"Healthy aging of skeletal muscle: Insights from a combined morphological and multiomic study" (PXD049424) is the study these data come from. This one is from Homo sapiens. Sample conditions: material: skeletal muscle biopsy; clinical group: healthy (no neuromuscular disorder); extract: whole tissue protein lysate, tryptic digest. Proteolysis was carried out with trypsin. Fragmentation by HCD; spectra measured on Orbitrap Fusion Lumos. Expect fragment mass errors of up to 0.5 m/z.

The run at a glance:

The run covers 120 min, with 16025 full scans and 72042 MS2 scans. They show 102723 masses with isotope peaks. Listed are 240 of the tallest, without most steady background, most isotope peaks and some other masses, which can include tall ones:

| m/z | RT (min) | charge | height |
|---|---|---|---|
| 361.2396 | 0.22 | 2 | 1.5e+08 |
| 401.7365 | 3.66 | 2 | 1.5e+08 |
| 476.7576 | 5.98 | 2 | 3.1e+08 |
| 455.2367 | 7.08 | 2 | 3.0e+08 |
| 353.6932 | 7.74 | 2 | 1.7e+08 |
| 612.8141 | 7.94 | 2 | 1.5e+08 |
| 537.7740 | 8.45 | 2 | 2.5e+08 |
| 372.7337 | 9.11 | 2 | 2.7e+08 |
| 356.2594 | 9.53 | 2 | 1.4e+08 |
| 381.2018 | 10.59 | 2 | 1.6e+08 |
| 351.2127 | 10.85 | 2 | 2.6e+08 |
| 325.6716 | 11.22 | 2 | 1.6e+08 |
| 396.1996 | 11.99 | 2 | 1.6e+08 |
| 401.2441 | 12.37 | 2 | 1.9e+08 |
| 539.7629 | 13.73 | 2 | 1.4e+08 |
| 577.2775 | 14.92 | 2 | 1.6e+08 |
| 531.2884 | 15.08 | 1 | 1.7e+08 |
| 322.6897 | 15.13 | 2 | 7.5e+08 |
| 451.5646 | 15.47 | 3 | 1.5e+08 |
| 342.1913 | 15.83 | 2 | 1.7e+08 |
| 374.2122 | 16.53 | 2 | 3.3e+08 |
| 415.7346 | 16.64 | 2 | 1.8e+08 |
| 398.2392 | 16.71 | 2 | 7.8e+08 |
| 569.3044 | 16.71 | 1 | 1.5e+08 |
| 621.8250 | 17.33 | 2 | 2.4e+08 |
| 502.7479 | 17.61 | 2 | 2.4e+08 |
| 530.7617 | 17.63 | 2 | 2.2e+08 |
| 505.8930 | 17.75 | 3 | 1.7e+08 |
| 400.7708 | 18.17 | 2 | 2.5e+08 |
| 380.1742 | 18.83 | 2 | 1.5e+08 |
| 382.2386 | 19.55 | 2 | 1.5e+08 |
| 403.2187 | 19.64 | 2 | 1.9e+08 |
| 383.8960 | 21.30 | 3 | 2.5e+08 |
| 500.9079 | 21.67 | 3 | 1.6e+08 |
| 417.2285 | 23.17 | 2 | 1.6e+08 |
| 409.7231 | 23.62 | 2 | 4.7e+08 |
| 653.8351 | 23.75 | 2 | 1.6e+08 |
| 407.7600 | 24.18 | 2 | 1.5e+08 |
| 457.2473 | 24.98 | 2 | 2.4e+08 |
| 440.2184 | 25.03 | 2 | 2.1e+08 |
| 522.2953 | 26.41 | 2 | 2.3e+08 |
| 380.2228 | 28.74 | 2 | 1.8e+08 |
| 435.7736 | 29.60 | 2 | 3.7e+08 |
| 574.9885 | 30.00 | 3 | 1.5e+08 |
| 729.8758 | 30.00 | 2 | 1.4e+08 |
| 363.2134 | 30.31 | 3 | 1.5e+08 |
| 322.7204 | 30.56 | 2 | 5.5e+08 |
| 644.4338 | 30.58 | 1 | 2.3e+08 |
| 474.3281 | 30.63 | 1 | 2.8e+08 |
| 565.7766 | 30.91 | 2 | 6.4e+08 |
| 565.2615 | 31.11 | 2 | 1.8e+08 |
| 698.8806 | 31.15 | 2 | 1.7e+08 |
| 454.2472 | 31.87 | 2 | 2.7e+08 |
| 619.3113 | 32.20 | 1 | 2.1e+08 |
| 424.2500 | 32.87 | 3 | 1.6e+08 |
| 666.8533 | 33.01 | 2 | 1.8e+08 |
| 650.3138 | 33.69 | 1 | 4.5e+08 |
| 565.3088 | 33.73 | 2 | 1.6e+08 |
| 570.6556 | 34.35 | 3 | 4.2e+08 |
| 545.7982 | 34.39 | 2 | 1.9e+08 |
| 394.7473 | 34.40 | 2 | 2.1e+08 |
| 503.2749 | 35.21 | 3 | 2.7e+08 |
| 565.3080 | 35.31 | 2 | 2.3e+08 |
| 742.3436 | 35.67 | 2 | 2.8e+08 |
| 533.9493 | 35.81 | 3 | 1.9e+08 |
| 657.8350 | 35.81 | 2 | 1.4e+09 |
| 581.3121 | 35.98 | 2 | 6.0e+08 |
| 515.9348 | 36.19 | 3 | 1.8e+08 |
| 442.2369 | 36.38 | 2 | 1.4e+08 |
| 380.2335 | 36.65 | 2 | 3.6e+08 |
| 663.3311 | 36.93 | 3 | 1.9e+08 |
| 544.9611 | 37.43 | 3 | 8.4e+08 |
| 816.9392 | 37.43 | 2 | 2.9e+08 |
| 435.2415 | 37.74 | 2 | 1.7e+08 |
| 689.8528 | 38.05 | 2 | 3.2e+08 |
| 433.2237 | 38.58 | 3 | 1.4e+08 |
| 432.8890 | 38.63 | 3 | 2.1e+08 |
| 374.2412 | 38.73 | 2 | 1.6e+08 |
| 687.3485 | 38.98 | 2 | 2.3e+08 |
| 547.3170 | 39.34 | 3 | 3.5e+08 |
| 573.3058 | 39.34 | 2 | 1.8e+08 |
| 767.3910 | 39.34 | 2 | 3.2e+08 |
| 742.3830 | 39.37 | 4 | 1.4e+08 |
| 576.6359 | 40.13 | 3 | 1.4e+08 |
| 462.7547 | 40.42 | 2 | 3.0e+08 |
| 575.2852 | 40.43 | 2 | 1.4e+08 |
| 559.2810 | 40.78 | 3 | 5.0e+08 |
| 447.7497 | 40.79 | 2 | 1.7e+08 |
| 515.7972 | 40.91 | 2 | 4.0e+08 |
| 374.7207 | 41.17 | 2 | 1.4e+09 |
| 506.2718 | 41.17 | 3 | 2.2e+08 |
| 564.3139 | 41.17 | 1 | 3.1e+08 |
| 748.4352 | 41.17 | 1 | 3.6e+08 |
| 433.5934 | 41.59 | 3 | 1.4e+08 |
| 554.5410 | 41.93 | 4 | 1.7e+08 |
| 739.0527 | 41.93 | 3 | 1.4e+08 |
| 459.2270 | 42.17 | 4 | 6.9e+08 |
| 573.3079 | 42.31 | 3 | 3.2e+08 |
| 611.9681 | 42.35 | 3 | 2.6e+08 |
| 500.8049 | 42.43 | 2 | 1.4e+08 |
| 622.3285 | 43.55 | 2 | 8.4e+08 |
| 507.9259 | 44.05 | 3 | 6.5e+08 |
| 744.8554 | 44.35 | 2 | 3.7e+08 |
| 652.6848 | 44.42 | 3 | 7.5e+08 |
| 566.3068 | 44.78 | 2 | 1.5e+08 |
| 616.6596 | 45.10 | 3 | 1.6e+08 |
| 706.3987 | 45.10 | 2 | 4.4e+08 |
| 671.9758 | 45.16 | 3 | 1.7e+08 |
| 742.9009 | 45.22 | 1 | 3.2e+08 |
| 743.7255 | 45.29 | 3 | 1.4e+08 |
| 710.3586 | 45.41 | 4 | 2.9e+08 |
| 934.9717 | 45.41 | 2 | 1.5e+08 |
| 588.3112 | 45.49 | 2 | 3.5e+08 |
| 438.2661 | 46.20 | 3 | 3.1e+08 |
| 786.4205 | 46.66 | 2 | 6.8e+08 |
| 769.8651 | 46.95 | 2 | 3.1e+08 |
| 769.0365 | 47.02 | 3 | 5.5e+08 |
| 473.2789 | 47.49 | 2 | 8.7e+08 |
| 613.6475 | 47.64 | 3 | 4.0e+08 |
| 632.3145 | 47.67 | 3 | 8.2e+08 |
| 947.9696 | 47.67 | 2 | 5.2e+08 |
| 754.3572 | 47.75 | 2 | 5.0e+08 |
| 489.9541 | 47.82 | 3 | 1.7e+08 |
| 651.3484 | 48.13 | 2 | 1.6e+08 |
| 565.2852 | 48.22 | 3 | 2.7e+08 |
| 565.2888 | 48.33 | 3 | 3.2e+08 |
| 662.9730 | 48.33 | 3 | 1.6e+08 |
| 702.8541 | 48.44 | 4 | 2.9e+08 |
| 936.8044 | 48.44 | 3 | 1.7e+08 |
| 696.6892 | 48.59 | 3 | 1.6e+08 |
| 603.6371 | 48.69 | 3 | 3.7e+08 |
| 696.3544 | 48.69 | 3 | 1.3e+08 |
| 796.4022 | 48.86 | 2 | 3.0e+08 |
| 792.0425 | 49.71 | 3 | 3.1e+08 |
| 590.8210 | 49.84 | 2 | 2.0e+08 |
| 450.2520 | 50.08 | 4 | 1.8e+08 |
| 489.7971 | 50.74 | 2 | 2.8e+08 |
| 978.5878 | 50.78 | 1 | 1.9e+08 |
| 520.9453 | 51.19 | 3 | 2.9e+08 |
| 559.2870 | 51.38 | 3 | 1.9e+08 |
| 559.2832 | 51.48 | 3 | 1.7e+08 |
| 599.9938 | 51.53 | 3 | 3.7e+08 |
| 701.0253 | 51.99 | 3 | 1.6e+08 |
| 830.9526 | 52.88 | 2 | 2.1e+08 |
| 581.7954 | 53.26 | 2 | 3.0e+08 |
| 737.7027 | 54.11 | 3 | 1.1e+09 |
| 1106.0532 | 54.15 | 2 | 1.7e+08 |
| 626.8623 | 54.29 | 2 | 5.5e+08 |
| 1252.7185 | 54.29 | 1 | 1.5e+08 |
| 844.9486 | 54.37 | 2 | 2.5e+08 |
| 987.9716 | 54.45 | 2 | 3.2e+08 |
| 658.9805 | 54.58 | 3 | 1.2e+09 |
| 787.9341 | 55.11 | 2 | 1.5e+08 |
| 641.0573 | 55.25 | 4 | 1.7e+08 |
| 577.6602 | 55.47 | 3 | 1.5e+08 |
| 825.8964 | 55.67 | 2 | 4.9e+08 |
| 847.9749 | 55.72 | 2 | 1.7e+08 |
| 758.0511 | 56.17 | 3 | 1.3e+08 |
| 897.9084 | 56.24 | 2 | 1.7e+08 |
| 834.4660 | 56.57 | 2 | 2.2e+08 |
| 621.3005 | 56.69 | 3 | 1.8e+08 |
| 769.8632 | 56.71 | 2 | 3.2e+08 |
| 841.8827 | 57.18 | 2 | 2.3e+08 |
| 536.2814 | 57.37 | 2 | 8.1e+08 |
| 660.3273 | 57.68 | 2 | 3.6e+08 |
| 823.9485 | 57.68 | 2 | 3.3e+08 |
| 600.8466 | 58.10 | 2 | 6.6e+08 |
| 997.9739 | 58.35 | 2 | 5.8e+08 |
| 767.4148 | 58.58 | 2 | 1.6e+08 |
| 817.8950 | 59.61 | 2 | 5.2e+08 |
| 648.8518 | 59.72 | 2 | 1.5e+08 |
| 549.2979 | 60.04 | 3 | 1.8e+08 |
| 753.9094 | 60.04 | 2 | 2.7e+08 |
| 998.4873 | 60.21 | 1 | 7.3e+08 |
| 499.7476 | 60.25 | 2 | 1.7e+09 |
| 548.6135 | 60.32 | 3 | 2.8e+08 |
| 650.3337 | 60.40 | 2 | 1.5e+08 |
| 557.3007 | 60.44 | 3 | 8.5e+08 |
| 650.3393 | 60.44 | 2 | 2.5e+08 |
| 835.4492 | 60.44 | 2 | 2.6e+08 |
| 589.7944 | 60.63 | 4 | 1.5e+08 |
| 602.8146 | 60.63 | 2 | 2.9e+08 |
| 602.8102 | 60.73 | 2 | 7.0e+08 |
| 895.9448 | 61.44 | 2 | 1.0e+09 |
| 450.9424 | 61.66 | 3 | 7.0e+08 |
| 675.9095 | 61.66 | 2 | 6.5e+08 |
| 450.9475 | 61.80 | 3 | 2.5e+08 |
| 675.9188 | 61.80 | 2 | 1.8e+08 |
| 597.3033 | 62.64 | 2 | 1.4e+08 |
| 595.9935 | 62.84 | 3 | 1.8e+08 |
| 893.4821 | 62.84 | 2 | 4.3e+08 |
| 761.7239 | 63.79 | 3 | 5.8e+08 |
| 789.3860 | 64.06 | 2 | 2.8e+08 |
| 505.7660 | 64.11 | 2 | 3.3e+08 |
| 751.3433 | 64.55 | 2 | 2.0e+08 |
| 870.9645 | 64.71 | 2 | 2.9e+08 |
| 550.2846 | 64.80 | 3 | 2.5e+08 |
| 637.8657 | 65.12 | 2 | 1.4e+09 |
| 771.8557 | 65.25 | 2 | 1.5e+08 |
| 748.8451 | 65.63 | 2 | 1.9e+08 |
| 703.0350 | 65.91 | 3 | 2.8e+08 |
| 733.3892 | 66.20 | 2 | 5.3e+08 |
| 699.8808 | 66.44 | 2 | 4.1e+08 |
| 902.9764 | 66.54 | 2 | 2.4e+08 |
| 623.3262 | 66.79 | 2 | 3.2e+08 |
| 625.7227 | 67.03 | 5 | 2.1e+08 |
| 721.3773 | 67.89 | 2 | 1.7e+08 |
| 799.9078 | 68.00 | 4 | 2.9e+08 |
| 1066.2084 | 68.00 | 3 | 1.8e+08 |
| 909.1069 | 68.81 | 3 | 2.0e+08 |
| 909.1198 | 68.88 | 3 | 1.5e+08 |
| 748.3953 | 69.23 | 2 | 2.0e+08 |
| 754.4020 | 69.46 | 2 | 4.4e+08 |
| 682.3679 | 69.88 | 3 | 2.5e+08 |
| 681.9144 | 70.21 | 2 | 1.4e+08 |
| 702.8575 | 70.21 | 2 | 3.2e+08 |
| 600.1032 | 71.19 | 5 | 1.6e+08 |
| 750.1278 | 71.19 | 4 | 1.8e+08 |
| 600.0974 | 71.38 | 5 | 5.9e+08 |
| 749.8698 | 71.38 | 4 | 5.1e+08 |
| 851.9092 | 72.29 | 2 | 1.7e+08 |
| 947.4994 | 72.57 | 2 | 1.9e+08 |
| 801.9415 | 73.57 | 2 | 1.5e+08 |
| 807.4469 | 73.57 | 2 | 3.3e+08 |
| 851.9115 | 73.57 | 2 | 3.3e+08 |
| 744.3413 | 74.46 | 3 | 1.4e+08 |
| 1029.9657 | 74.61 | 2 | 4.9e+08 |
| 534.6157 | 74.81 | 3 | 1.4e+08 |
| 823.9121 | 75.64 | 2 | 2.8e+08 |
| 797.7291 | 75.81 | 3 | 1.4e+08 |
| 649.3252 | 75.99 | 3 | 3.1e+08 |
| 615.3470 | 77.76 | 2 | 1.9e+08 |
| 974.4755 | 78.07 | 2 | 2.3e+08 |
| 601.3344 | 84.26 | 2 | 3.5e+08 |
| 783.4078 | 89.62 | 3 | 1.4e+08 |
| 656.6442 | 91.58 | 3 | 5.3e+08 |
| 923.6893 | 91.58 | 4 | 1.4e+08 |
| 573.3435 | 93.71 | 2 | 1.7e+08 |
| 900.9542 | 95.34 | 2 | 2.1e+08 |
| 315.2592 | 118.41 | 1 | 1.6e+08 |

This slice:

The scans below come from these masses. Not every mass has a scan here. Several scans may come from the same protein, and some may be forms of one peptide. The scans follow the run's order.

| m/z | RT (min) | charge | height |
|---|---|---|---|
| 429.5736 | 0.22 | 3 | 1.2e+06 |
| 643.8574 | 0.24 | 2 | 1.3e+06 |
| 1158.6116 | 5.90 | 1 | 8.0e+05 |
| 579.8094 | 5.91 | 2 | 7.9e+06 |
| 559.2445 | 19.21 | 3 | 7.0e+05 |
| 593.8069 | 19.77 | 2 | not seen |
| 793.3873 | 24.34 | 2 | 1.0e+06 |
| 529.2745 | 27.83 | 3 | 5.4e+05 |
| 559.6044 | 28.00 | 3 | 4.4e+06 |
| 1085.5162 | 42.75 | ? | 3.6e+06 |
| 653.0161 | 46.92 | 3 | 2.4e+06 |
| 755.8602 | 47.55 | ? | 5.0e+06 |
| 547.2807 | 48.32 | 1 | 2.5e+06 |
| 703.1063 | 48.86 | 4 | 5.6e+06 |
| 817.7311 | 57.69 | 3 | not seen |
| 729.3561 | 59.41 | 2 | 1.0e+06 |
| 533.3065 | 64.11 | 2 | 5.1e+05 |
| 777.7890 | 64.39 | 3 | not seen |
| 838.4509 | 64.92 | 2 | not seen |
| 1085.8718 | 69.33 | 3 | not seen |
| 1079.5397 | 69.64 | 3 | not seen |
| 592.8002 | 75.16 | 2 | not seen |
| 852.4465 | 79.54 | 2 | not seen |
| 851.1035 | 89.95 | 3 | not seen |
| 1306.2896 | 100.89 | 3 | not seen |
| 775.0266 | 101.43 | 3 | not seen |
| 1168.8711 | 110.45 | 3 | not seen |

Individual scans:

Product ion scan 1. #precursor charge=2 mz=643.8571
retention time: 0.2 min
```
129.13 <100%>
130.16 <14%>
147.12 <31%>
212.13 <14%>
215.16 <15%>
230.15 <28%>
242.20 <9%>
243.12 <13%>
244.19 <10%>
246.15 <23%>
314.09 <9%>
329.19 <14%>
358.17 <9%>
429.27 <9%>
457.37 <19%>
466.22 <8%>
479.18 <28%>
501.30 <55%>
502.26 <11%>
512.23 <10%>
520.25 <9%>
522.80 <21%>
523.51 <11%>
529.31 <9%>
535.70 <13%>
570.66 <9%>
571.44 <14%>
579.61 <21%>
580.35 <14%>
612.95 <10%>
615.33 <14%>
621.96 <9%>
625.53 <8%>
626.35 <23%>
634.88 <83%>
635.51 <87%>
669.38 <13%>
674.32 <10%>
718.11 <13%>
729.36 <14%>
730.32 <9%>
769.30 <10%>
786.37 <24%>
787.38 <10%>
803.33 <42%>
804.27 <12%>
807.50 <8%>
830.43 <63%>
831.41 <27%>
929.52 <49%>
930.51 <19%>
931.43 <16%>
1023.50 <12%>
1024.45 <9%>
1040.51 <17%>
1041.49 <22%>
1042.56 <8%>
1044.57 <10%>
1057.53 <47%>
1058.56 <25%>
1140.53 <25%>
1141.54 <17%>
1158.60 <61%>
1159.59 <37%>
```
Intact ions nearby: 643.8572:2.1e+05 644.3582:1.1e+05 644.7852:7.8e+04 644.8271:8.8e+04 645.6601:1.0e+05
Ions assigned:
129.13,y1-H2O
634.88,precursor-H2O++
830.43,y8
1158.60,y11
501.30,y5
929.52,y9
1057.53,y10
1159.59,y11 M+1
147.12,y1
230.15,b2
831.41,y8 M+1
1140.53,b11
1058.56,y10 M+1
786.37,b7
246.15,y2
1041.49,b10
930.51,y9 M+1
457.37,b4
1040.51,y10-NH3
212.13,b2-H2O
615.33,y6
329.19,y3-H2O
729.36,y7
1023.50,b10-H2O
502.26,y5 M+1
769.30,b7-NH3
787.38,b7 M+1
429.27,a4
358.17,b3
529.31,y10++
1042.56,b10 M+1
Leading candidate: KTQVTNNPGTVK [secure]

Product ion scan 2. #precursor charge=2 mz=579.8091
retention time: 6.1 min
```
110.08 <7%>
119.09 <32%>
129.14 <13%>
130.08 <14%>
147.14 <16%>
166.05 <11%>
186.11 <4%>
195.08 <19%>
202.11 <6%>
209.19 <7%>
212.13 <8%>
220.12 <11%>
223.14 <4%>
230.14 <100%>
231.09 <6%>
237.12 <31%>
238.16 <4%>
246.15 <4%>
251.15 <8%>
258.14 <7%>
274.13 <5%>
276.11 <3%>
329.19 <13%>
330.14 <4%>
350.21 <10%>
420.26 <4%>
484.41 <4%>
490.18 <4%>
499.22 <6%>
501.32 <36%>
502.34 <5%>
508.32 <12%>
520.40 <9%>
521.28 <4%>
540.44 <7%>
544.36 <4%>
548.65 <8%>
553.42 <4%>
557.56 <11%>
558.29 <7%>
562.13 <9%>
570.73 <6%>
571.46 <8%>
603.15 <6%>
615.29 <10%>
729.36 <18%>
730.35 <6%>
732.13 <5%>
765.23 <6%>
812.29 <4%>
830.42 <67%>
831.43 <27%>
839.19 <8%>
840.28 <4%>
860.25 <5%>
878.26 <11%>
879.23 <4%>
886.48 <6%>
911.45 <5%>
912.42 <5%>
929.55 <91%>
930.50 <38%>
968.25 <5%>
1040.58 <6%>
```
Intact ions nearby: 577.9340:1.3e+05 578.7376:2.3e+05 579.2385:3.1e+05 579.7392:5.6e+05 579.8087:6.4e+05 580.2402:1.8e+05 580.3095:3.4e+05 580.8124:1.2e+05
Against scan 1, the neutral mass is about 128.10 Da lighter. Shared peaks include scan 1's y1, y2, y5, y6, y7, y8 and y9. Shifted by that mass: scan 1's b3 to 230.14 (b2 here), b4 to 329.19 (b3 here).
Ions assigned:
230.14,b2
929.55,y9
830.42,y8
930.50,y9 M+1
501.32,y5
831.43,y8 M+1
729.36,y7
147.14,y1
130.08,y1-NH3
329.19,b3
129.14,y1-H2O
615.29,y6
520.40,y10-H2O++
212.13,b2-H2O
251.15,y5++
730.35,y7 M+1
1040.58,y10-NH3
202.11,a2
912.42,y9-NH3
911.45,y9-H2O
502.34,y5 M+1
246.15,y2
544.36,b5
Leading candidate: TQVTNNPGTVK [secure]

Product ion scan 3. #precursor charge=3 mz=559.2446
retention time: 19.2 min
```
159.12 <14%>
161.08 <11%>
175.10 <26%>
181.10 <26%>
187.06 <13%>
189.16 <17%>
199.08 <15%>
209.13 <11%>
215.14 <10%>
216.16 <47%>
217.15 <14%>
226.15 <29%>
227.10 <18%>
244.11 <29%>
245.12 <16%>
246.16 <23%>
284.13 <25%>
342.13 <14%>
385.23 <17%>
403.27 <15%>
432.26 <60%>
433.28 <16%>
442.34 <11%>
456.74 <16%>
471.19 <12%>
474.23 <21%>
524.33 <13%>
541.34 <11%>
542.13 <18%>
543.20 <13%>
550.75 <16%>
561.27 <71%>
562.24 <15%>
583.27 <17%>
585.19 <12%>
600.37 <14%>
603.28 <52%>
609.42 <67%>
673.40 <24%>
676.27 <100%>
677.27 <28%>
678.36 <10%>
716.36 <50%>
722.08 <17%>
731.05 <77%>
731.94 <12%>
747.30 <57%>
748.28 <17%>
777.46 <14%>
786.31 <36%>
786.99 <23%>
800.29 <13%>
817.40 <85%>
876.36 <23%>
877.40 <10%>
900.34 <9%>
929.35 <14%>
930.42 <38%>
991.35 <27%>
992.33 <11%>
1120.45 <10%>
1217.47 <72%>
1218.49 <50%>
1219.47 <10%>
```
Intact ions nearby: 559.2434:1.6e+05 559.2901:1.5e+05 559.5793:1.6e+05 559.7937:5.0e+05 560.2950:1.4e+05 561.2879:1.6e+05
Ions assigned:
676.27,y5
731.05,y12++
1217.47,y10
561.27,y4
609.42,y10++
432.26,y3
747.30,y6
1218.49,y10 M+1
216.16,b2
677.27,y5 M+1
991.35,y8
175.10,y1
673.40,y11++
246.16,y2
876.36,y7
748.28,y6 M+1
433.28,y3 M+1
562.24,y4 M+1
199.08,b2-NH3
159.12,imm W
600.37,y10-H2O++
929.35,b8
800.29,b7
992.33,y8 M+1
1120.45,y9
877.40,y7 M+1
Leading candidate: SQN(deam)KPEDEADEWAR [probable]

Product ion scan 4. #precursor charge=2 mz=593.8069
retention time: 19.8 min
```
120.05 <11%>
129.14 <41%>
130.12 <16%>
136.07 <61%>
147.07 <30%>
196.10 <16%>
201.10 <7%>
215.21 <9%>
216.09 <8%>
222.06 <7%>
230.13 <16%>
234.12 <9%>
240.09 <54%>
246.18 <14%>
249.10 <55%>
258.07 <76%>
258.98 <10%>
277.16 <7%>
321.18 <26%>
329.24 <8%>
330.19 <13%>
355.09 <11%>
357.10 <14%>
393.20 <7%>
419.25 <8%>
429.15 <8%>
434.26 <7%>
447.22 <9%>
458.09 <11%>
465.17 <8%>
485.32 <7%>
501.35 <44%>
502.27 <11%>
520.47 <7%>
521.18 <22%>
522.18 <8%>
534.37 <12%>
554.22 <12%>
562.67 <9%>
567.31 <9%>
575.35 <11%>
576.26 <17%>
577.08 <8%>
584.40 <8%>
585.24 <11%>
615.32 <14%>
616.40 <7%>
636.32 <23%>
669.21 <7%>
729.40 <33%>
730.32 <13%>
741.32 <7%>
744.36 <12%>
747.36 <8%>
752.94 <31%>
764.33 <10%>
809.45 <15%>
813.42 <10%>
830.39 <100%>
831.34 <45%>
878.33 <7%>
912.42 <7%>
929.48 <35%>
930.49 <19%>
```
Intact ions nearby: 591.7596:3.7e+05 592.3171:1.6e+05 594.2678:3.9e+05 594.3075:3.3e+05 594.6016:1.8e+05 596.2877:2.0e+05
Against scan 2, the neutral mass is about 28.00 Da heavier. Shared peaks include that scan's y1, y2, y5, y6, y7, y8 and y9. Shifted by that mass: scan 2's b2 to 258.07, b3 to 357.10.
Ions assigned:
830.39,y8
258.07,b2
240.09,b2-H2O
831.34,y8 M+1
501.35,y5
129.14,y1-H2O
929.48,y9
729.40,y7
147.07,y1
930.49,y9 M+1
230.13,a2
615.32,y6
357.10,b3
246.18,y2
330.19,y3-NH3
730.32,y7 M+1
554.22,b5-H2O
502.27,y5 M+1
458.09,b4
813.42,y8-NH3
329.24,a3 or y3-H2O
465.17,y9++
912.42,y9-NH3
616.40,y6 M+1
669.21,b6-NH3
Leading candidate: (fo)-TQVTNNPGTVK [probable]

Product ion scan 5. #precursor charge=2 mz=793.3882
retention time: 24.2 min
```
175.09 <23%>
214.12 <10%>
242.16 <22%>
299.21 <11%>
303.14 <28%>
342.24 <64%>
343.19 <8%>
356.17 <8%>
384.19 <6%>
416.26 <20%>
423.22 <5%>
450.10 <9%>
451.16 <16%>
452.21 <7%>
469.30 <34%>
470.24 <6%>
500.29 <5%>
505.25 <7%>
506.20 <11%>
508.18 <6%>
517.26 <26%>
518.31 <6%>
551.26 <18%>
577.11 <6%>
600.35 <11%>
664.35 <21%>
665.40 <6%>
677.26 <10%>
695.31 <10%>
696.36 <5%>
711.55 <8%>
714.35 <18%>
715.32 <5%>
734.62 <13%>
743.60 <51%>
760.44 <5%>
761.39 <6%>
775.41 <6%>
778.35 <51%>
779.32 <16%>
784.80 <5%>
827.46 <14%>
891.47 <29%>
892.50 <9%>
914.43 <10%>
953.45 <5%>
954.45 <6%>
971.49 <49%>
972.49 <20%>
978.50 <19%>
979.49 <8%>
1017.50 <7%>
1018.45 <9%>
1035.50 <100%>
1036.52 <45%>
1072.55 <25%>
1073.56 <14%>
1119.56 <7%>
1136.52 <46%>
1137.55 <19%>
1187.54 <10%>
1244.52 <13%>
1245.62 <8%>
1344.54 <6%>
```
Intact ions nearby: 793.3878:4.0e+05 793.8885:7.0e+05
Ions assigned:
1035.50,y9
778.35,y6
1136.52,y10
1036.52,y9 M+1
891.47,y7
303.14,y2
517.26,y4
175.09,y1
242.16,b2
664.35,y5
416.26,y3
978.50,y8
1137.55,y10 M+1
551.26,b5
779.32,y6 M+1
299.21,b3
677.26,b7-H2O
695.31,b7
214.12,a2
1018.45,y9-NH3
892.50,y7 M+1
450.10,b4
979.49,y8 M+1
1017.50,y9-H2O
1119.56,y10-NH3
665.40,y5 M+1
1344.54,y12
761.39,y6-NH3
500.29,y4-NH3
760.44,y6-H2O
696.36,b7 M+1
Leading candidate: IKGC(triox)TGSLNM(ox)TLQR [probable]

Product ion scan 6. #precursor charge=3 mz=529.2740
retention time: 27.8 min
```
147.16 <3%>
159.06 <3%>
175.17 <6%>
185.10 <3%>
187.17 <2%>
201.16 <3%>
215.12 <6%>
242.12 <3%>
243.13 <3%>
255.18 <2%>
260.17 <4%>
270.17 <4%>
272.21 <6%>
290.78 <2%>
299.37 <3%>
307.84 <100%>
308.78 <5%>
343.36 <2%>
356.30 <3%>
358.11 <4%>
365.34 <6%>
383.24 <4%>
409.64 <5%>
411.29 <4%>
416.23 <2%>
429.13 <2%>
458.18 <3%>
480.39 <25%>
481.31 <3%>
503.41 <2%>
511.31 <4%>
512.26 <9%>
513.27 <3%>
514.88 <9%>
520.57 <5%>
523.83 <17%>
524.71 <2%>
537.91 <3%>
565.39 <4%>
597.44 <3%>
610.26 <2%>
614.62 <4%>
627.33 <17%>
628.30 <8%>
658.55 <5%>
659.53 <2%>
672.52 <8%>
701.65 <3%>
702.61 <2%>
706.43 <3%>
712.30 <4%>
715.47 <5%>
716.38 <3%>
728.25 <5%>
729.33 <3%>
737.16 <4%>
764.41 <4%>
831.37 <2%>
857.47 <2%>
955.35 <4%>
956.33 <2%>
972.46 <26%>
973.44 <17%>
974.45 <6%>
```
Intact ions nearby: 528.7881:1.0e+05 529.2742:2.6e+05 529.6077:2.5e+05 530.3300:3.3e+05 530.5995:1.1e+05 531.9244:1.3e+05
Ions assigned:
307.84,y4++
972.46,b8
480.39,y7++
627.33,b5
973.44,b8 M+1
512.26,b4
628.30,b5 M+1
272.21,y2
175.17,y1
715.47,y11++
383.24,b3
712.30,y5-NH3
270.17,b2
159.06,imm W
513.27,b4 M+1
537.91,y8++
857.47,b7
255.18,y2-NH3
610.26,b5-NH3
Leading candidate: RLIEDTEDWRPR [secure]

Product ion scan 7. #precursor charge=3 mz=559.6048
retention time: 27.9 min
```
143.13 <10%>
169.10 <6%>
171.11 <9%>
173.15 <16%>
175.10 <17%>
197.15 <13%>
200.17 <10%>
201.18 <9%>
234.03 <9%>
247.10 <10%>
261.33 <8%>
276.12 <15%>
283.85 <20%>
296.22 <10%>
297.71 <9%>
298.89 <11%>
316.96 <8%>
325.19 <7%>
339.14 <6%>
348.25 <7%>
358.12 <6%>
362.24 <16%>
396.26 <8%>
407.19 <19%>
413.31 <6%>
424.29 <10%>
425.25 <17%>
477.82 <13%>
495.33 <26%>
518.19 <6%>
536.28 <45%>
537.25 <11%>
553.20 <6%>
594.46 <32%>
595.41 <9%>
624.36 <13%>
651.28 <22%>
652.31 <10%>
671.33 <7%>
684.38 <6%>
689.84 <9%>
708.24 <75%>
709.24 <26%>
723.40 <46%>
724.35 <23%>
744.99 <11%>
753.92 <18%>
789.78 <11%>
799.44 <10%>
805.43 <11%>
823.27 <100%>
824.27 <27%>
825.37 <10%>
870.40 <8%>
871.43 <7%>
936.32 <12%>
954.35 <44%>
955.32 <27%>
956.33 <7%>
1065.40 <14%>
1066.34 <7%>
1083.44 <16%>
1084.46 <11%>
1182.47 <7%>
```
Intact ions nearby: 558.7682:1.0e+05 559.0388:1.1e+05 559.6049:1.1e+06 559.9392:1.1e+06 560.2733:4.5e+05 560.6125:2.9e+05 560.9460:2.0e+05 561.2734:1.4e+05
Ions assigned:
823.27,y7
708.24,y6
723.40,b7
536.28,y4
954.35,y8
594.46,b6
955.32,y8 M+1
824.27,y7 M+1
495.33,b5
709.24,y6 M+1
724.35,b7 M+1
651.28,y5
407.19,y3
753.92,y13++
175.10,y1
1083.44,y9
362.24,b7++
276.12,y2
1065.40,y9-H2O
477.82,y8++
936.32,y8-H2O
537.25,y4 M+1
744.99,y13-H2O++
789.78,y14++
1084.46,y9 M+1
143.13,a2
652.31,y5 M+1
689.84,y12++
171.11,b2
595.41,b6 M+1
297.71,b6++
396.26,b4
1182.47,y10
518.19,y4-H2O
Leading candidate: VAKPVVEMDGDEMTR [secure]

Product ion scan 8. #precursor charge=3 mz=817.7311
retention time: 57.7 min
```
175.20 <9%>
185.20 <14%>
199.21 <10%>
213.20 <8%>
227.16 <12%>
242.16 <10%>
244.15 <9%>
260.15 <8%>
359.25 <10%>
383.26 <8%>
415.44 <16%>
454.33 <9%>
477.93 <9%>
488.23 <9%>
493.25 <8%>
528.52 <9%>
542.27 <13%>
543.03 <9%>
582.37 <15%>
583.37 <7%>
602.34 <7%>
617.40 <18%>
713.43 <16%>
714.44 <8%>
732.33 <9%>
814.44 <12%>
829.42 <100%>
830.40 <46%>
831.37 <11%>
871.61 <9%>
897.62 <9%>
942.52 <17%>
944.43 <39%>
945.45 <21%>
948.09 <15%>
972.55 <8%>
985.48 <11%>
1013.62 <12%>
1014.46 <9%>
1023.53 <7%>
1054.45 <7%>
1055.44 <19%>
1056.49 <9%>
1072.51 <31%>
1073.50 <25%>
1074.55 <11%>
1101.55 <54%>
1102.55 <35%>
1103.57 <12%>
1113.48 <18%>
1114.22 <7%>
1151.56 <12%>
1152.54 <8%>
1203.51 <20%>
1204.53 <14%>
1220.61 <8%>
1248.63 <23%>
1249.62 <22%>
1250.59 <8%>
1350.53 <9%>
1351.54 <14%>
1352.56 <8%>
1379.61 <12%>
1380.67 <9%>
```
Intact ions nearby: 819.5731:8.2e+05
Ions assigned:
829.42,y7
1101.55,b10
830.40,y7 M+1
944.43,y8
1102.55,b10 M+1
1072.51,y9
1073.50,y9 M+1
1248.63,b11
1249.62,b11 M+1
945.45,y8 M+1
1203.51,y10
1055.44,y9-NH3
617.40,y5
713.43,b6
415.44,y7++
582.37,b5
1204.53,y10 M+1
542.27,b10-H2O++
814.44,b7
1379.61,b12
242.16,a2
359.25,y3
1056.49,y9-NH3 M+1
175.20,y1
488.23,y4
454.33,b4
1350.53,y11
871.61,b8
732.33,y6
1380.67,b12 M+1
714.44,b6 M+1
383.26,b3
972.55,b9
1220.61,a11
583.37,b5 M+1
1054.45,y9-H2O
602.34,y10++
Leading candidate: RILAQMTGTEFMQDPDEEALR [probable]

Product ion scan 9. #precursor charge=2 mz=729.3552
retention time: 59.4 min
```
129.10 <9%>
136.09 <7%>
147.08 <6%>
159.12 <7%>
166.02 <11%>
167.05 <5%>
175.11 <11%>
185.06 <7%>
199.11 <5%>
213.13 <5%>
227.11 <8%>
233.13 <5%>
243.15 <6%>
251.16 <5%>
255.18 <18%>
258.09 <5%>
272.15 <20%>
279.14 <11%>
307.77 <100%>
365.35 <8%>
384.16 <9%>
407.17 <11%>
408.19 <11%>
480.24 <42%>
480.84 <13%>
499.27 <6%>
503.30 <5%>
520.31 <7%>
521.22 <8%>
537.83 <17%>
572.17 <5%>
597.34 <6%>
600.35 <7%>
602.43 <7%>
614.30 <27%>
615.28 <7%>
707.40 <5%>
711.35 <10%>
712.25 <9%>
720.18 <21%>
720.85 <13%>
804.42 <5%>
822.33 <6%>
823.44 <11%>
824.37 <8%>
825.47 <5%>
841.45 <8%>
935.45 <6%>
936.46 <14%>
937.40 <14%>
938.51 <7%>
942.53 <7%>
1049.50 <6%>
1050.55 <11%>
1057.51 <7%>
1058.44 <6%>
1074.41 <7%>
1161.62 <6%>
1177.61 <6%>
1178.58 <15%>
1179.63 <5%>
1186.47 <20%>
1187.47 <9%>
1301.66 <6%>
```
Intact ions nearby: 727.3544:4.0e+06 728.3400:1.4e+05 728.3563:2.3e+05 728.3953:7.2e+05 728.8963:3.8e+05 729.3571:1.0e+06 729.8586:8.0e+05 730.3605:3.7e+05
Compared with scan 6, the neutral mass is about 128.10 Da lighter. Recurring here: scan 6's y1, y2, y7++ and y8++. Moved by the same mass: scan 6's b3 to 255.18 (b2 here), b4 to 384.16 (b3 here), b5 to 499.27 (b4 here).
Ions assigned:
480.24,y7++
614.30,y4
720.18,precursor-H2O++
272.15,y2
1186.47,b9
255.18,b2
537.83,y8++
175.11,y1
711.35,y5-H2O or b6-H2O
1187.47,b9 M+1
384.16,b3
227.11,a2
841.45,y6-NH3
365.35,y5++
602.43,y9++
615.28,y4 M+1
1057.51,y8-NH3
1074.41,y8
600.35,b5
159.12,imm W
597.34,y4-NH3
499.27,b4
1058.44,y8-NH3 M+1
572.17,a5
Leading candidate: (fo)-LIEDTEDWRPR [probable]

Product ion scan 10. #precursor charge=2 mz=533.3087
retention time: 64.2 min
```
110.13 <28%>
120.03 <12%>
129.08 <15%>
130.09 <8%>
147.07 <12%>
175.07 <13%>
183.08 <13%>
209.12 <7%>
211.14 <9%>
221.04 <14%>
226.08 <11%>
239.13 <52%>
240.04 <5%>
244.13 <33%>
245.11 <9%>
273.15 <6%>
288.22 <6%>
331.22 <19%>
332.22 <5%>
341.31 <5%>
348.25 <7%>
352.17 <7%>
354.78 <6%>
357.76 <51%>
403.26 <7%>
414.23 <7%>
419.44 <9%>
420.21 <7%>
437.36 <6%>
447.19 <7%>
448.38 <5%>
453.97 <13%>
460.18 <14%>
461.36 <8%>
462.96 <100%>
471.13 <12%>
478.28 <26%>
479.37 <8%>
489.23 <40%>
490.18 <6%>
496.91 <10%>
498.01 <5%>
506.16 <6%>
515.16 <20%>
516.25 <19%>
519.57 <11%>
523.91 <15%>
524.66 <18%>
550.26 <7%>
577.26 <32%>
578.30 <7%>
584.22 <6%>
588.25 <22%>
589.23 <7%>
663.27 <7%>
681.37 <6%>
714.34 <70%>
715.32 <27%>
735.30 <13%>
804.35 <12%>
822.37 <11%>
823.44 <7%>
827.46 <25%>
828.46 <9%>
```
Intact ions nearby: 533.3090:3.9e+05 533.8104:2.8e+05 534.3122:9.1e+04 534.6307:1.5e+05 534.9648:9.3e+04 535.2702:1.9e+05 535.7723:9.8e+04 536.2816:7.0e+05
Ions assigned:
462.96,y8++
714.34,y6
239.13,b2
357.76,y6++
489.23,b4
244.13,y2
577.26,y5
110.13,imm H
715.32,y6 M+1
478.28,y4
827.46,y7
588.25,b5
331.22,y3
129.08,y1-H2O
221.04,b2-H2O
460.18,y4-H2O or b8++
735.30,b6
120.03,imm F
147.07,y1
804.35,b7-H2O
471.13,b4-H2O
822.37,b7
226.08,y2-H2O
211.14,a2
828.46,y7 M+1
479.37,y4 M+1
414.23,y7++
823.44,b7 M+1
352.17,b3
578.30,y5 M+1
589.23,b5 M+1
490.18,b4 M+1
Leading candidate: (fo)-IPLHVFSPK [probable]

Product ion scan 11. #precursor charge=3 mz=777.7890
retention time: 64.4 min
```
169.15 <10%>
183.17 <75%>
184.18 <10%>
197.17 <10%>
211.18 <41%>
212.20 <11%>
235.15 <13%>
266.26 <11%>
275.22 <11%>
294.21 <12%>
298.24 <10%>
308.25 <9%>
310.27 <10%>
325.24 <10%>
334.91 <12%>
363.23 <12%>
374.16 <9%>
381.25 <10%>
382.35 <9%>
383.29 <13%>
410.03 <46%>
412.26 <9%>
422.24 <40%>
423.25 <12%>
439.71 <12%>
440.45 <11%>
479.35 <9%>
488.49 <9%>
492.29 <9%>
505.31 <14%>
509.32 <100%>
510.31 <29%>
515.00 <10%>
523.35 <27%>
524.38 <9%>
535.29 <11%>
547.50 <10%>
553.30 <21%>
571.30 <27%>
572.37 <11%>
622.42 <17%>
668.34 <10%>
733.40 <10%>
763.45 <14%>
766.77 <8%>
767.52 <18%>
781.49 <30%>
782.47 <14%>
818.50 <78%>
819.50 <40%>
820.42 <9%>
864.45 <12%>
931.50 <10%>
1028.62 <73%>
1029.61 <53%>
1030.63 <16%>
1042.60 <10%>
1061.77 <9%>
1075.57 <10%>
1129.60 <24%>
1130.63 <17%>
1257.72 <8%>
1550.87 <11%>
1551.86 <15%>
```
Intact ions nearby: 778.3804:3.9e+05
Ions assigned:
509.32,y4
818.50,y7
183.17,a2
1028.62,y9
1029.61,y9 M+1
410.03,y7++
211.18,b2
819.50,y7 M+1
781.49,b8
510.31,y4 M+1
1129.60,y10
1130.63,y10 M+1
622.42,y5
782.47,b8 M+1
763.45,b8-H2O
1550.87,y14
275.22,y2
931.50,y8
515.00,y9++
412.26,y3
488.49,b10++
492.29,y4-NH3
308.25,b3
1257.72,y11
Leading candidate: PIPISTTAPPVQTPLPVIPHQK [secure]

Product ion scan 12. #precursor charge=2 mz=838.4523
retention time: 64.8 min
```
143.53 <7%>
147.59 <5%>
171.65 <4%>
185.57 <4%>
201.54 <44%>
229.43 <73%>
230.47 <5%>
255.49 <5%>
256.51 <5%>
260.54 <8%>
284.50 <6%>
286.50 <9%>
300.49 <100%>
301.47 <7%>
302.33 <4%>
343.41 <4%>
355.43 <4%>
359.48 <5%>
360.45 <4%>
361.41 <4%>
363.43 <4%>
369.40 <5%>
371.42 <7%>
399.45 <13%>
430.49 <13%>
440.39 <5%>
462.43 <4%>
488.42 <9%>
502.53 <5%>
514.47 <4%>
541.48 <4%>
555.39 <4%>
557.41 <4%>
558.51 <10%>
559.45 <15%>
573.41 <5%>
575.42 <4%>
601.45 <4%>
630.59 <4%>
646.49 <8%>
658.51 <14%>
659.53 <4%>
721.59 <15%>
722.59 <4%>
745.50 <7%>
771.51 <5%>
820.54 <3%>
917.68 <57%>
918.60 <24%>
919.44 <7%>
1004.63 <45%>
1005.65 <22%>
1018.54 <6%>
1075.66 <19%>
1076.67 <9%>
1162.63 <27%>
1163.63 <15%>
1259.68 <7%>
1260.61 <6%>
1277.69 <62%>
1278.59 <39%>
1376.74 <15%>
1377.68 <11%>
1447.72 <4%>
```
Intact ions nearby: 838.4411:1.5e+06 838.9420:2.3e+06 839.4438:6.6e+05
Ions assigned:
300.49,b3
229.43,b2
1277.69,y12
917.68,y8
1004.63,y9
201.54,a2
1278.59,y12 M+1
1162.63,y11
918.60,y8 M+1
1005.65,y9 M+1
1075.66,y10
721.59,y6
1376.74,y13
1163.63,y11 M+1
430.49,y4
399.45,b4
1377.68,y13 M+1
558.51,y5
1076.67,y10 M+1
260.54,y2
371.42,a4
1259.68,y12-H2O
1260.61,y12-H2O M+1
359.48,y3
573.41,a6
541.48,y5-NH3
514.47,b5
601.45,b6
722.59,y6 M+1
820.54,y7
Leading candidate: DLAVDSASPVYQAVIK [secure]

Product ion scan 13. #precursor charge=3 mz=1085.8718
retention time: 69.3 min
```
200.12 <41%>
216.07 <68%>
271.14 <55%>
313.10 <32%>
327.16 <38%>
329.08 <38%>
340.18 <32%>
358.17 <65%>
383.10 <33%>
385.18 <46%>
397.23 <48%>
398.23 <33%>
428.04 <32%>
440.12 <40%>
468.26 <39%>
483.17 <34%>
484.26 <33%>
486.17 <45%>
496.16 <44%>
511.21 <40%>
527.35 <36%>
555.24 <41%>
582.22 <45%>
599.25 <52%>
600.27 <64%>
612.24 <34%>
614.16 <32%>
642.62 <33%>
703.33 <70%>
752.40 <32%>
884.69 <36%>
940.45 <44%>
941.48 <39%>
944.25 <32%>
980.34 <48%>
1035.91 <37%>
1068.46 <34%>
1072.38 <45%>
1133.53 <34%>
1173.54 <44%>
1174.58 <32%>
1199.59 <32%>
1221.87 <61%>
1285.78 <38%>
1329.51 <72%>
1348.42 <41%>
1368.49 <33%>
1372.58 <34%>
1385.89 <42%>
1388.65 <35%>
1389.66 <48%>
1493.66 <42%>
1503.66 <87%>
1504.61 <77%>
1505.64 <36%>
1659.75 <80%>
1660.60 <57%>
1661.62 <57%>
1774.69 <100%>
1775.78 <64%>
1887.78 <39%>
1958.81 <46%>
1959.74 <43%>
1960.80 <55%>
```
Ions assigned:
1774.69,y16
1503.66,y13
1659.75,y15
1504.61,y13 M+1
1329.51,y25++
703.33,y6
358.17,b4
1775.78,y16 M+1
1221.87,y23++
1660.60,y15 M+1
271.14,b3
599.25,b6
980.34,y18++
1389.66,y12
1958.81,y18
486.17,b5
1072.38,y9
1173.54,y10
1959.74,y18 M+1
1385.89,y26++
1493.66,y28++
941.48,y8
1887.78,y17
1285.78,y24++
944.25,y17++
1199.59,b24-H2O++
1174.58,y10 M+1
340.18,b4-H2O
Leading candidate: AAQSQLSQGDLVVAIDGVNTDTMTHLEAQN(deam)K [uncertain]; or AAQSQLSQGDLVVAIDGVNTDTMTHLEAQ(deam)NK [outside chance]

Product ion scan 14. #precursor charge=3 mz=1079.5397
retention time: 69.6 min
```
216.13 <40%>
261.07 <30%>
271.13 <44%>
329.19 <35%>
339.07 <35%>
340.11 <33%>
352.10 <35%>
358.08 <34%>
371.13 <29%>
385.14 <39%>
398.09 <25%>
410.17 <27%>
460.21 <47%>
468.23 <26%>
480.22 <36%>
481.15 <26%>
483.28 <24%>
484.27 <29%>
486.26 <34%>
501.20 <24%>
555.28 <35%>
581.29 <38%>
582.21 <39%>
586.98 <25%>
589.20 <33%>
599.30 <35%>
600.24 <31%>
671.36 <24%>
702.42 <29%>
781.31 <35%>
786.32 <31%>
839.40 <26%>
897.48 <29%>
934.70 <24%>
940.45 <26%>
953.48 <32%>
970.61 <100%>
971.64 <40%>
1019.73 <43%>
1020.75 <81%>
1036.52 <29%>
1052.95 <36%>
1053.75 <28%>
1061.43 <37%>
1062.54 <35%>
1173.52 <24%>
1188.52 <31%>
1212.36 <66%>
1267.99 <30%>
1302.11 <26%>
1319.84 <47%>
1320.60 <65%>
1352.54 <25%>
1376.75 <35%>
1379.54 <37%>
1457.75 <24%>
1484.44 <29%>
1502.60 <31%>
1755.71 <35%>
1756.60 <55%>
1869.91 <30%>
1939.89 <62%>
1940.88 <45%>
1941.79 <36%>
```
Ions assigned:
970.61,y18++
1212.36,y23++
1939.89,y18
460.21,y4
1319.84,y25++
1940.88,y18 M+1
271.13,b3
1019.73,y19++
581.29,b6-H2O
1755.71,y16
599.30,b6
486.26,b5
358.08,b4
589.20,y5
1502.60,y13
261.07,y2
1267.99,b25++
702.42,y6
371.13,y3-H2O
468.23,b5-H2O
839.40,y7
940.45,y8
586.98,y10++
934.70,y17++
Leading candidate: AAQSQLSQGDLVVAID(-h2o)GVNTDTMTHLEAQNK [uncertain]; or AAQSQLSQGDLVVAIDGVNTD(-h2o)TMTHLEAQNK [outside chance]; or AAQSQLSQGDLVVAIDGVNT(-h2o)DTMTHLEAQNK [outside chance]; or AAQSQLSQGDLVVAIDGVNTDT(-h2o)MTHLEAQNK [outside chance]

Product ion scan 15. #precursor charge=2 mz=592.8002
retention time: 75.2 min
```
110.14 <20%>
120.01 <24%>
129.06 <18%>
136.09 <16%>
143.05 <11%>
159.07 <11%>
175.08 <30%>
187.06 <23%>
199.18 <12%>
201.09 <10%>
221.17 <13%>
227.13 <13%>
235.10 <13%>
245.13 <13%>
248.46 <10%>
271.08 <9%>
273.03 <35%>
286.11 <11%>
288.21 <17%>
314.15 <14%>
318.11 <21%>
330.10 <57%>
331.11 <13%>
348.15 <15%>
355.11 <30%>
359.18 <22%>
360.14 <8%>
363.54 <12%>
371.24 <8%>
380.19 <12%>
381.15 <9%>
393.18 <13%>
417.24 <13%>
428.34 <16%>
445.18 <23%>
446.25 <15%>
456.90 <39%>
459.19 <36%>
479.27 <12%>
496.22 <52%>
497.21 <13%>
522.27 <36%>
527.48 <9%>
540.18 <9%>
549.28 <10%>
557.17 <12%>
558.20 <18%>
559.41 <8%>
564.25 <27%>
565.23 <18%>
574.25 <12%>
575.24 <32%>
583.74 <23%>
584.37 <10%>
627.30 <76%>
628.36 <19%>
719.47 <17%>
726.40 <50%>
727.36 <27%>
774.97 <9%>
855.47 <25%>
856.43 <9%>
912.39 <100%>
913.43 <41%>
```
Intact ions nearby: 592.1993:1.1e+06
Ions assigned:
912.39,y8
627.30,y5
330.10,b3
496.22,y4
726.40,y6
913.43,y8 M+1
456.90,y8++
522.27,y9++
459.19,b4
273.03,b2
175.08,y1
727.36,y6 M+1
855.47,y7
583.74,precursor-H2O++
359.18,y3
110.14,imm H
628.36,y5 M+1
558.20,b5
288.21,y2
428.34,y7++
314.15,y5++
497.21,y4 M+1
245.13,a2
479.27,y4-NH3
856.43,y7 M+1
540.18,b5-H2O
Leading candidate: (fo)-IMGEVMHALR [probable]

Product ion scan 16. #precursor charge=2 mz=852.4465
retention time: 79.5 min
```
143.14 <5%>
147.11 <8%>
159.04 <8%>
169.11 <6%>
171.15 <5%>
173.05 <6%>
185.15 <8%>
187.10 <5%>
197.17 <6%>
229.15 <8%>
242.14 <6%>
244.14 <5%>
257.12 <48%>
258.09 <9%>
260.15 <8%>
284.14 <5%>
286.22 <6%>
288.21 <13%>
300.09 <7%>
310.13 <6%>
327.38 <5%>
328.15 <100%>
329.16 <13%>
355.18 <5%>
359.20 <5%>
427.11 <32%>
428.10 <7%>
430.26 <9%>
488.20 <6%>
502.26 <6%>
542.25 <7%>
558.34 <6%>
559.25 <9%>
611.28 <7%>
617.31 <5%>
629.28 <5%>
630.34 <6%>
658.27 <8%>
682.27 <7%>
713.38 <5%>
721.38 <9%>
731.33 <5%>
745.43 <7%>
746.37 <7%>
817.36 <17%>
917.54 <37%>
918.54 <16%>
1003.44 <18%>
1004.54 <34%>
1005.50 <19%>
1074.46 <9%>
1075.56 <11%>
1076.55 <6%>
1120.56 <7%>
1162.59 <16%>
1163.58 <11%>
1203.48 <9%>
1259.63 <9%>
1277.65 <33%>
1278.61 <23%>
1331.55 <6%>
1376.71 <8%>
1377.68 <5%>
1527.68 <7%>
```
Compared with scan 12, this peptide measures about 27.99 Da heavier. Shared peaks include that scan's y5, y6, y8, y9, y10, y11, y12 and y13. Shifted by that mass: that scan's b2 to 257.12, b3 to 328.15, b4 to 427.11, b5 to 542.25, b6 to 629.28.
Ions assigned:
328.15,b3
257.12,b2
917.54,y8
1004.54,y9
1277.65,y12
427.11,b4
1278.61,y12 M+1
1005.50,y9 M+1
918.54,y8 M+1
1162.59,y11
1075.56,y10
1163.58,y11 M+1
721.38,y6
1259.63,y12-H2O
430.26,y4
260.15,y2
229.15,a2
1376.71,y13
147.11,y1
682.27,b7-H2O
611.28,b6-H2O
542.25,b5
428.10,b4 M+1
300.09,a3
630.34,y12-H2O++
558.34,y5
1076.55,y10 M+1
310.13,b3-H2O
242.14,y2-H2O
359.20,y3
1377.68,y13 M+1
629.28,b6
Leading candidate: (fo)-DLAVDSASPVYQAVIK [probable]

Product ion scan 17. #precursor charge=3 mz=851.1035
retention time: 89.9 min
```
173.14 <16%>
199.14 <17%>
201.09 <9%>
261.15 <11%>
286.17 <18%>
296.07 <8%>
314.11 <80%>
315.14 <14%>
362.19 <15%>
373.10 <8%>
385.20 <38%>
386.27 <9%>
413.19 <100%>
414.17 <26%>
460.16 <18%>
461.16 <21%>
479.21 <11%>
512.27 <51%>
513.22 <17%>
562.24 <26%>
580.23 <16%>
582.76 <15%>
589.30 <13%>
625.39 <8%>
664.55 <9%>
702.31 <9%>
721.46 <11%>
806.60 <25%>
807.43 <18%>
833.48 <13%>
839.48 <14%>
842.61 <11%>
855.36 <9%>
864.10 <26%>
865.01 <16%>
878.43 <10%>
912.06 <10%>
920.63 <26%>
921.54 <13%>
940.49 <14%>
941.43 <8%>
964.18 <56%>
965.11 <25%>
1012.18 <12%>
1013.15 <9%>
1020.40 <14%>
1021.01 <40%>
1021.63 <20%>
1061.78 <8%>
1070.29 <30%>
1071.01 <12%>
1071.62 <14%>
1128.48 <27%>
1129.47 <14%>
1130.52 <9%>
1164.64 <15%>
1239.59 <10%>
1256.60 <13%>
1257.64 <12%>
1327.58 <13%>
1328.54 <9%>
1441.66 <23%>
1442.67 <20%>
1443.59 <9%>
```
Ions assigned:
413.19,b4
314.11,b3
964.18,y18++
512.27,b5
1021.01,y19++
385.20,a4
1070.29,y20++
1128.48,y10
414.17,b4 M+1
920.63,y17++
864.10,y16++
806.60,y15++ or b16++
1441.66,y13
1442.67,y13 M+1
460.16,y4
513.22,b5 M+1
199.14,b2
940.49,y8 or b9
839.48,y7
1129.47,y10 M+1
1071.62,y9
589.30,y5
1256.60,y11
1327.58,y12
1257.64,y11 M+1
721.46,y13++
261.15,y2
1239.59,y11-NH3
702.31,y6
664.55,y12++
1328.54,y12 M+1
296.07,b3-H2O
625.39,b6
Leading candidate: (fo)-IGDVVLSIDGINAQGMTHLEAQNK [probable]

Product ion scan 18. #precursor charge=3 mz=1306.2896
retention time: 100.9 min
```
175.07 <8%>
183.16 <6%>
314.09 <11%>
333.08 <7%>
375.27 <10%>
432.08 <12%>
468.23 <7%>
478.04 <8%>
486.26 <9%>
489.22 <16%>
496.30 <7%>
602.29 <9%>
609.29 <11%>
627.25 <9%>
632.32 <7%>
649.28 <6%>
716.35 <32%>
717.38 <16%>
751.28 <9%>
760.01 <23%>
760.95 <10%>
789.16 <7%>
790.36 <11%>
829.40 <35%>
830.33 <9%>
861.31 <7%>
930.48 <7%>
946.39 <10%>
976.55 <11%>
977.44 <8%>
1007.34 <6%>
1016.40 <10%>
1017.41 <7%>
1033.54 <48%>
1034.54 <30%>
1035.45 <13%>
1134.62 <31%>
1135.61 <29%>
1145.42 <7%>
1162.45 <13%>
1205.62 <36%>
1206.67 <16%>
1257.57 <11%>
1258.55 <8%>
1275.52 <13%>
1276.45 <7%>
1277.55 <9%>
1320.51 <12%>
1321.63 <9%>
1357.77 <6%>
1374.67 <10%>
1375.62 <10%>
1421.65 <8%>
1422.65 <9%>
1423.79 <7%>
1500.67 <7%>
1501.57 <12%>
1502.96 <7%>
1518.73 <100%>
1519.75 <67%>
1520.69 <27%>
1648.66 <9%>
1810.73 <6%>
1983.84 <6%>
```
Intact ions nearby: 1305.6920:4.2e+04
Ions assigned:
1518.73,y14
1519.75,y14 M+1
1033.54,y9
1205.62,y11
829.40,y7
716.35,y6
1134.62,y10
1034.54,y9 M+1
760.01,y14++
489.22,y4
717.38,y6 M+1
1206.67,y11 M+1
1162.45,y21++
1320.51,y12
609.29,b6-H2O
790.36,b7
976.55,y8
314.09,b3
375.27,y3
1375.62,b12
1016.40,b9-H2O
602.29,y5
830.33,y7 M+1
486.26,a5
627.25,b6
1321.63,y12 M+1
977.44,y8 M+1
1421.65,y13
175.07,y1
496.30,b5-H2O
1145.42,b10-H2O
1500.67,y14-H2O
1810.73,y16
Leading candidate: ESPLSLYN(deam)EELVSMNVQGDYEPTDATGFININSLR [outside chance]; or ESPLSLYNEELVSMN(deam)VQGDYEPTDATGFININSLR [outside chance]; or ESPLSLYNEELVSMNVQ(deam)GDYEPTDATGFININSLR [outside chance]; or ESPLSLYNEELVSMNVQGDYEPTDATGFIN(deam)INSLR [outside chance]

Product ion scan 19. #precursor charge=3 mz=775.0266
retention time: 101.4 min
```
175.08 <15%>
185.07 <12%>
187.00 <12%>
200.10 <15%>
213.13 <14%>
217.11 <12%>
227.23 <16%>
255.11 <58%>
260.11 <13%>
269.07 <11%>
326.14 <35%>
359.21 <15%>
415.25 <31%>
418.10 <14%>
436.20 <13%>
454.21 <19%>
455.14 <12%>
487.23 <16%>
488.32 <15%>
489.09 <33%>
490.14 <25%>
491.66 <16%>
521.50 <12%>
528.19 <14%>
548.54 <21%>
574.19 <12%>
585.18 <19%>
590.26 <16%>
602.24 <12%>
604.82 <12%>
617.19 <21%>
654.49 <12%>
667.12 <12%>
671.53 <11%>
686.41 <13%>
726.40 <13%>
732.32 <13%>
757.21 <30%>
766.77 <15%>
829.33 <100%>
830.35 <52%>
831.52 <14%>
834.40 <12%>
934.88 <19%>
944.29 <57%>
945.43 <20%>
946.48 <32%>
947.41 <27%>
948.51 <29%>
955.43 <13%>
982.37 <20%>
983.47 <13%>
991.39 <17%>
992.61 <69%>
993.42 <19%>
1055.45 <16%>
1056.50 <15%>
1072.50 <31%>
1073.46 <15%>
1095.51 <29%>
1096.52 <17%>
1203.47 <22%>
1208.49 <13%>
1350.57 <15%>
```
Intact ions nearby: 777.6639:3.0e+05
Relative to scan 8, the neutral mass is about 128.11 Da lighter. Recurring here: scan 8's y6, y7, y7++, y8, y9, y10, y10++ and y11. Moved by the same mass: that scan's b3 to 255.11 (b2 here), b4 to 326.14 (b3 here), b5 to 454.21 (b4 here), b6 to 585.18 (b5 here), b7 to 686.41 (b6 here).
Ions assigned:
829.33,y7
255.11,b2
944.29,y8
830.35,y7 M+1
326.14,b3
1072.50,y9
415.25,y7++
1203.47,y10
617.19,y5
585.18,b5
454.21,b4
1055.45,y9-NH3
359.21,y3
1073.46,y9 M+1
1350.57,y11
175.08,y1
686.41,b6
732.32,y6
436.20,b4-H2O
955.43,b9-H2O
602.24,y10++
Leading candidate: (fo)-ILAQMTGTEFMQDPDEEALR [probable]

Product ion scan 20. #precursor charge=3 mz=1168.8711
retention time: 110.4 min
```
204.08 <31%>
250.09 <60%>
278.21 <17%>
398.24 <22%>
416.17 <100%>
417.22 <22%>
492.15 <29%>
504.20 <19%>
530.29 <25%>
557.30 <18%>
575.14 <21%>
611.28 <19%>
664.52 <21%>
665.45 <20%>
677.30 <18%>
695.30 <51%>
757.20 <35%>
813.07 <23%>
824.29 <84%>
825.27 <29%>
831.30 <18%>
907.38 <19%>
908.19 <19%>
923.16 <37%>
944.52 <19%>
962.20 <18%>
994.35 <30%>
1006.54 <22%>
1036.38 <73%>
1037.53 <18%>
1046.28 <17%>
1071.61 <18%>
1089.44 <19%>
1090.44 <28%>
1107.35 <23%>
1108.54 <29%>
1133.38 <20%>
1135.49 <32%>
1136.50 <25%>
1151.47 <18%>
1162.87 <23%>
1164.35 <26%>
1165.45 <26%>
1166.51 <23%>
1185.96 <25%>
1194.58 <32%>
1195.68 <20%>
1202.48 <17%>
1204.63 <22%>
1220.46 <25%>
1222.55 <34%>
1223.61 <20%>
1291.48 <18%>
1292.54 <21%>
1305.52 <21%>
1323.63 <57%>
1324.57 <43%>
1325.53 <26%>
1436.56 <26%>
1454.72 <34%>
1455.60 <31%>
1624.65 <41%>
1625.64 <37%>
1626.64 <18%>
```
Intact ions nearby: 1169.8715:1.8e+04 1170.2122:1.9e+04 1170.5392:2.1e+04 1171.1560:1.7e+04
Ions assigned:
416.17,y4
824.29,y5
1036.38,y7
250.09,a2
1323.63,y10
1324.57,y10 M+1
1624.65,y13
1625.64,y13 M+1
923.16,y6
1454.72,y11
1222.55,y9
1135.49,y8
1455.60,y11 M+1
204.08,y2
994.35,b9
825.27,y5 M+1
1090.44,b10-NH3
1436.56,y11-H2O
1185.96,b23++
1220.46,b11
1136.50,y8 M+1
1162.87,precursor-H2O+++
1107.35,b10 or y19++
417.22,y4 M+1
398.24,y4-H2O
1305.52,y10-H2O
1223.61,y9 M+1
1089.44,b10-H2O
1037.53,y7 M+1
1291.48,b12 or b25++
278.21,b2
1202.48,b11-H2O
Leading candidate: NYDGDVQSDILAQGFGSLGLMTSVLVC(gsh)PDGK [probable]

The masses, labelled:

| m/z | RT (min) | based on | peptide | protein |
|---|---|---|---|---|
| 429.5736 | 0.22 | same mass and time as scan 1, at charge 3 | KTQVTNNPGTVK | PDLIM5 |
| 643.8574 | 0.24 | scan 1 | KTQVTNNPGTVK | PDLIM5 |
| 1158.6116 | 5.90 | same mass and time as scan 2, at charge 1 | TQVTNNPGTVK | PDLIM5 |
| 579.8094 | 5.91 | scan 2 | TQVTNNPGTVK | PDLIM5 |
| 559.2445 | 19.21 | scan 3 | SQN(deam)KPEDEADEWAR | LDB3 |
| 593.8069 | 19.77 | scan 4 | (fo)-TQVTNNPGTVK | PDLIM5 |
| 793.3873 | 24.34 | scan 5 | IKGC(triox)TGSLNM(ox)TLQR | PDLIM5 (or a close relative) |
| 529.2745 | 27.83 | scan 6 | RLIEDTEDWRPR | PDLIM5 (or a close relative) |
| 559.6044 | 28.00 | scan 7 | VAKPVVEMDGDEMTR | IDH2 |
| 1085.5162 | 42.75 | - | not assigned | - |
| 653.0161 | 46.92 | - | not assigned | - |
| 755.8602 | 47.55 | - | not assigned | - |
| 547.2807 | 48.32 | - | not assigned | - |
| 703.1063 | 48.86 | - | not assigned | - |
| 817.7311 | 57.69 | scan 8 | RILAQMTGTEFMQDPDEEALR | LDB3 |
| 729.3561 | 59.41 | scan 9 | (fo)-LIEDTEDWRPR | PDLIM5 (or a close relative) |
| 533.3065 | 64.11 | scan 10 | (fo)-IPLHVFSPK | PDLIM5 (or a close relative) |
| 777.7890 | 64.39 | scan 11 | PIPISTTAPPVQTPLPVIPHQK | LDB3 |
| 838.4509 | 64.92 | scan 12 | DLAVDSASPVYQAVIK | LDB3 |
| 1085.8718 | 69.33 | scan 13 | AAQSQLSQGDLVVAIDGVNTDTMTHLEAQN(deam)K (site uncertain) | LDB3 |
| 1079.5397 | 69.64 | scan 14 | AAQSQLSQGDLVVAID(-h2o)GVNTDTMTHLEAQNK (site uncertain) | LDB3 |
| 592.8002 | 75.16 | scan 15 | (fo)-IMGEVMHALR | LDB3 |
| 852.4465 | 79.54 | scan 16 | (fo)-DLAVDSASPVYQAVIK | LDB3 |
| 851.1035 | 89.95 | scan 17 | (fo)-IGDVVLSIDGINAQGMTHLEAQNK | PDLIM5 (or a close relative) |
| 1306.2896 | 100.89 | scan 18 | ESPLSLYN(deam)EELVSMNVQGDYEPTDATGFININSLR (site uncertain) | ASS1 |
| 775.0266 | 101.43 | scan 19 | (fo)-ILAQMTGTEFMQDPDEEALR | LDB3 |
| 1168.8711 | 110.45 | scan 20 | NYDGDVQSDILAQGFGSLGLMTSVLVC(gsh)PDGK | IDH2 |

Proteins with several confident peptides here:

- Scans 1, 2, 4, 5, 6, 9, 10 and 17: 7 peptides of Isoform 3 of PDZ and LIM domain protein 5 (PDLIM5, Q96HC4-3). These scans cover residues 46-83, 98-109, 140-151 and 187-195 of its 214 residues. 5 of the peptides could also come from a close relative.
- Scans 3, 8, 11, 12, 13, 14, 15, 16 and 19: 7 peptides of LIM domain-binding protein 3 (LDB3, O75112). These scans cover residues 38-68, 86-107, 236-265, 276-296 and 617-626 of its 727 residues.
- Scans 7 and 20: 2 peptides of Isocitrate dehydrogenase [NADP], mitochondrial (IDH2, P48735). These scans cover residues 46-60 and 310-340 of its 452 residues.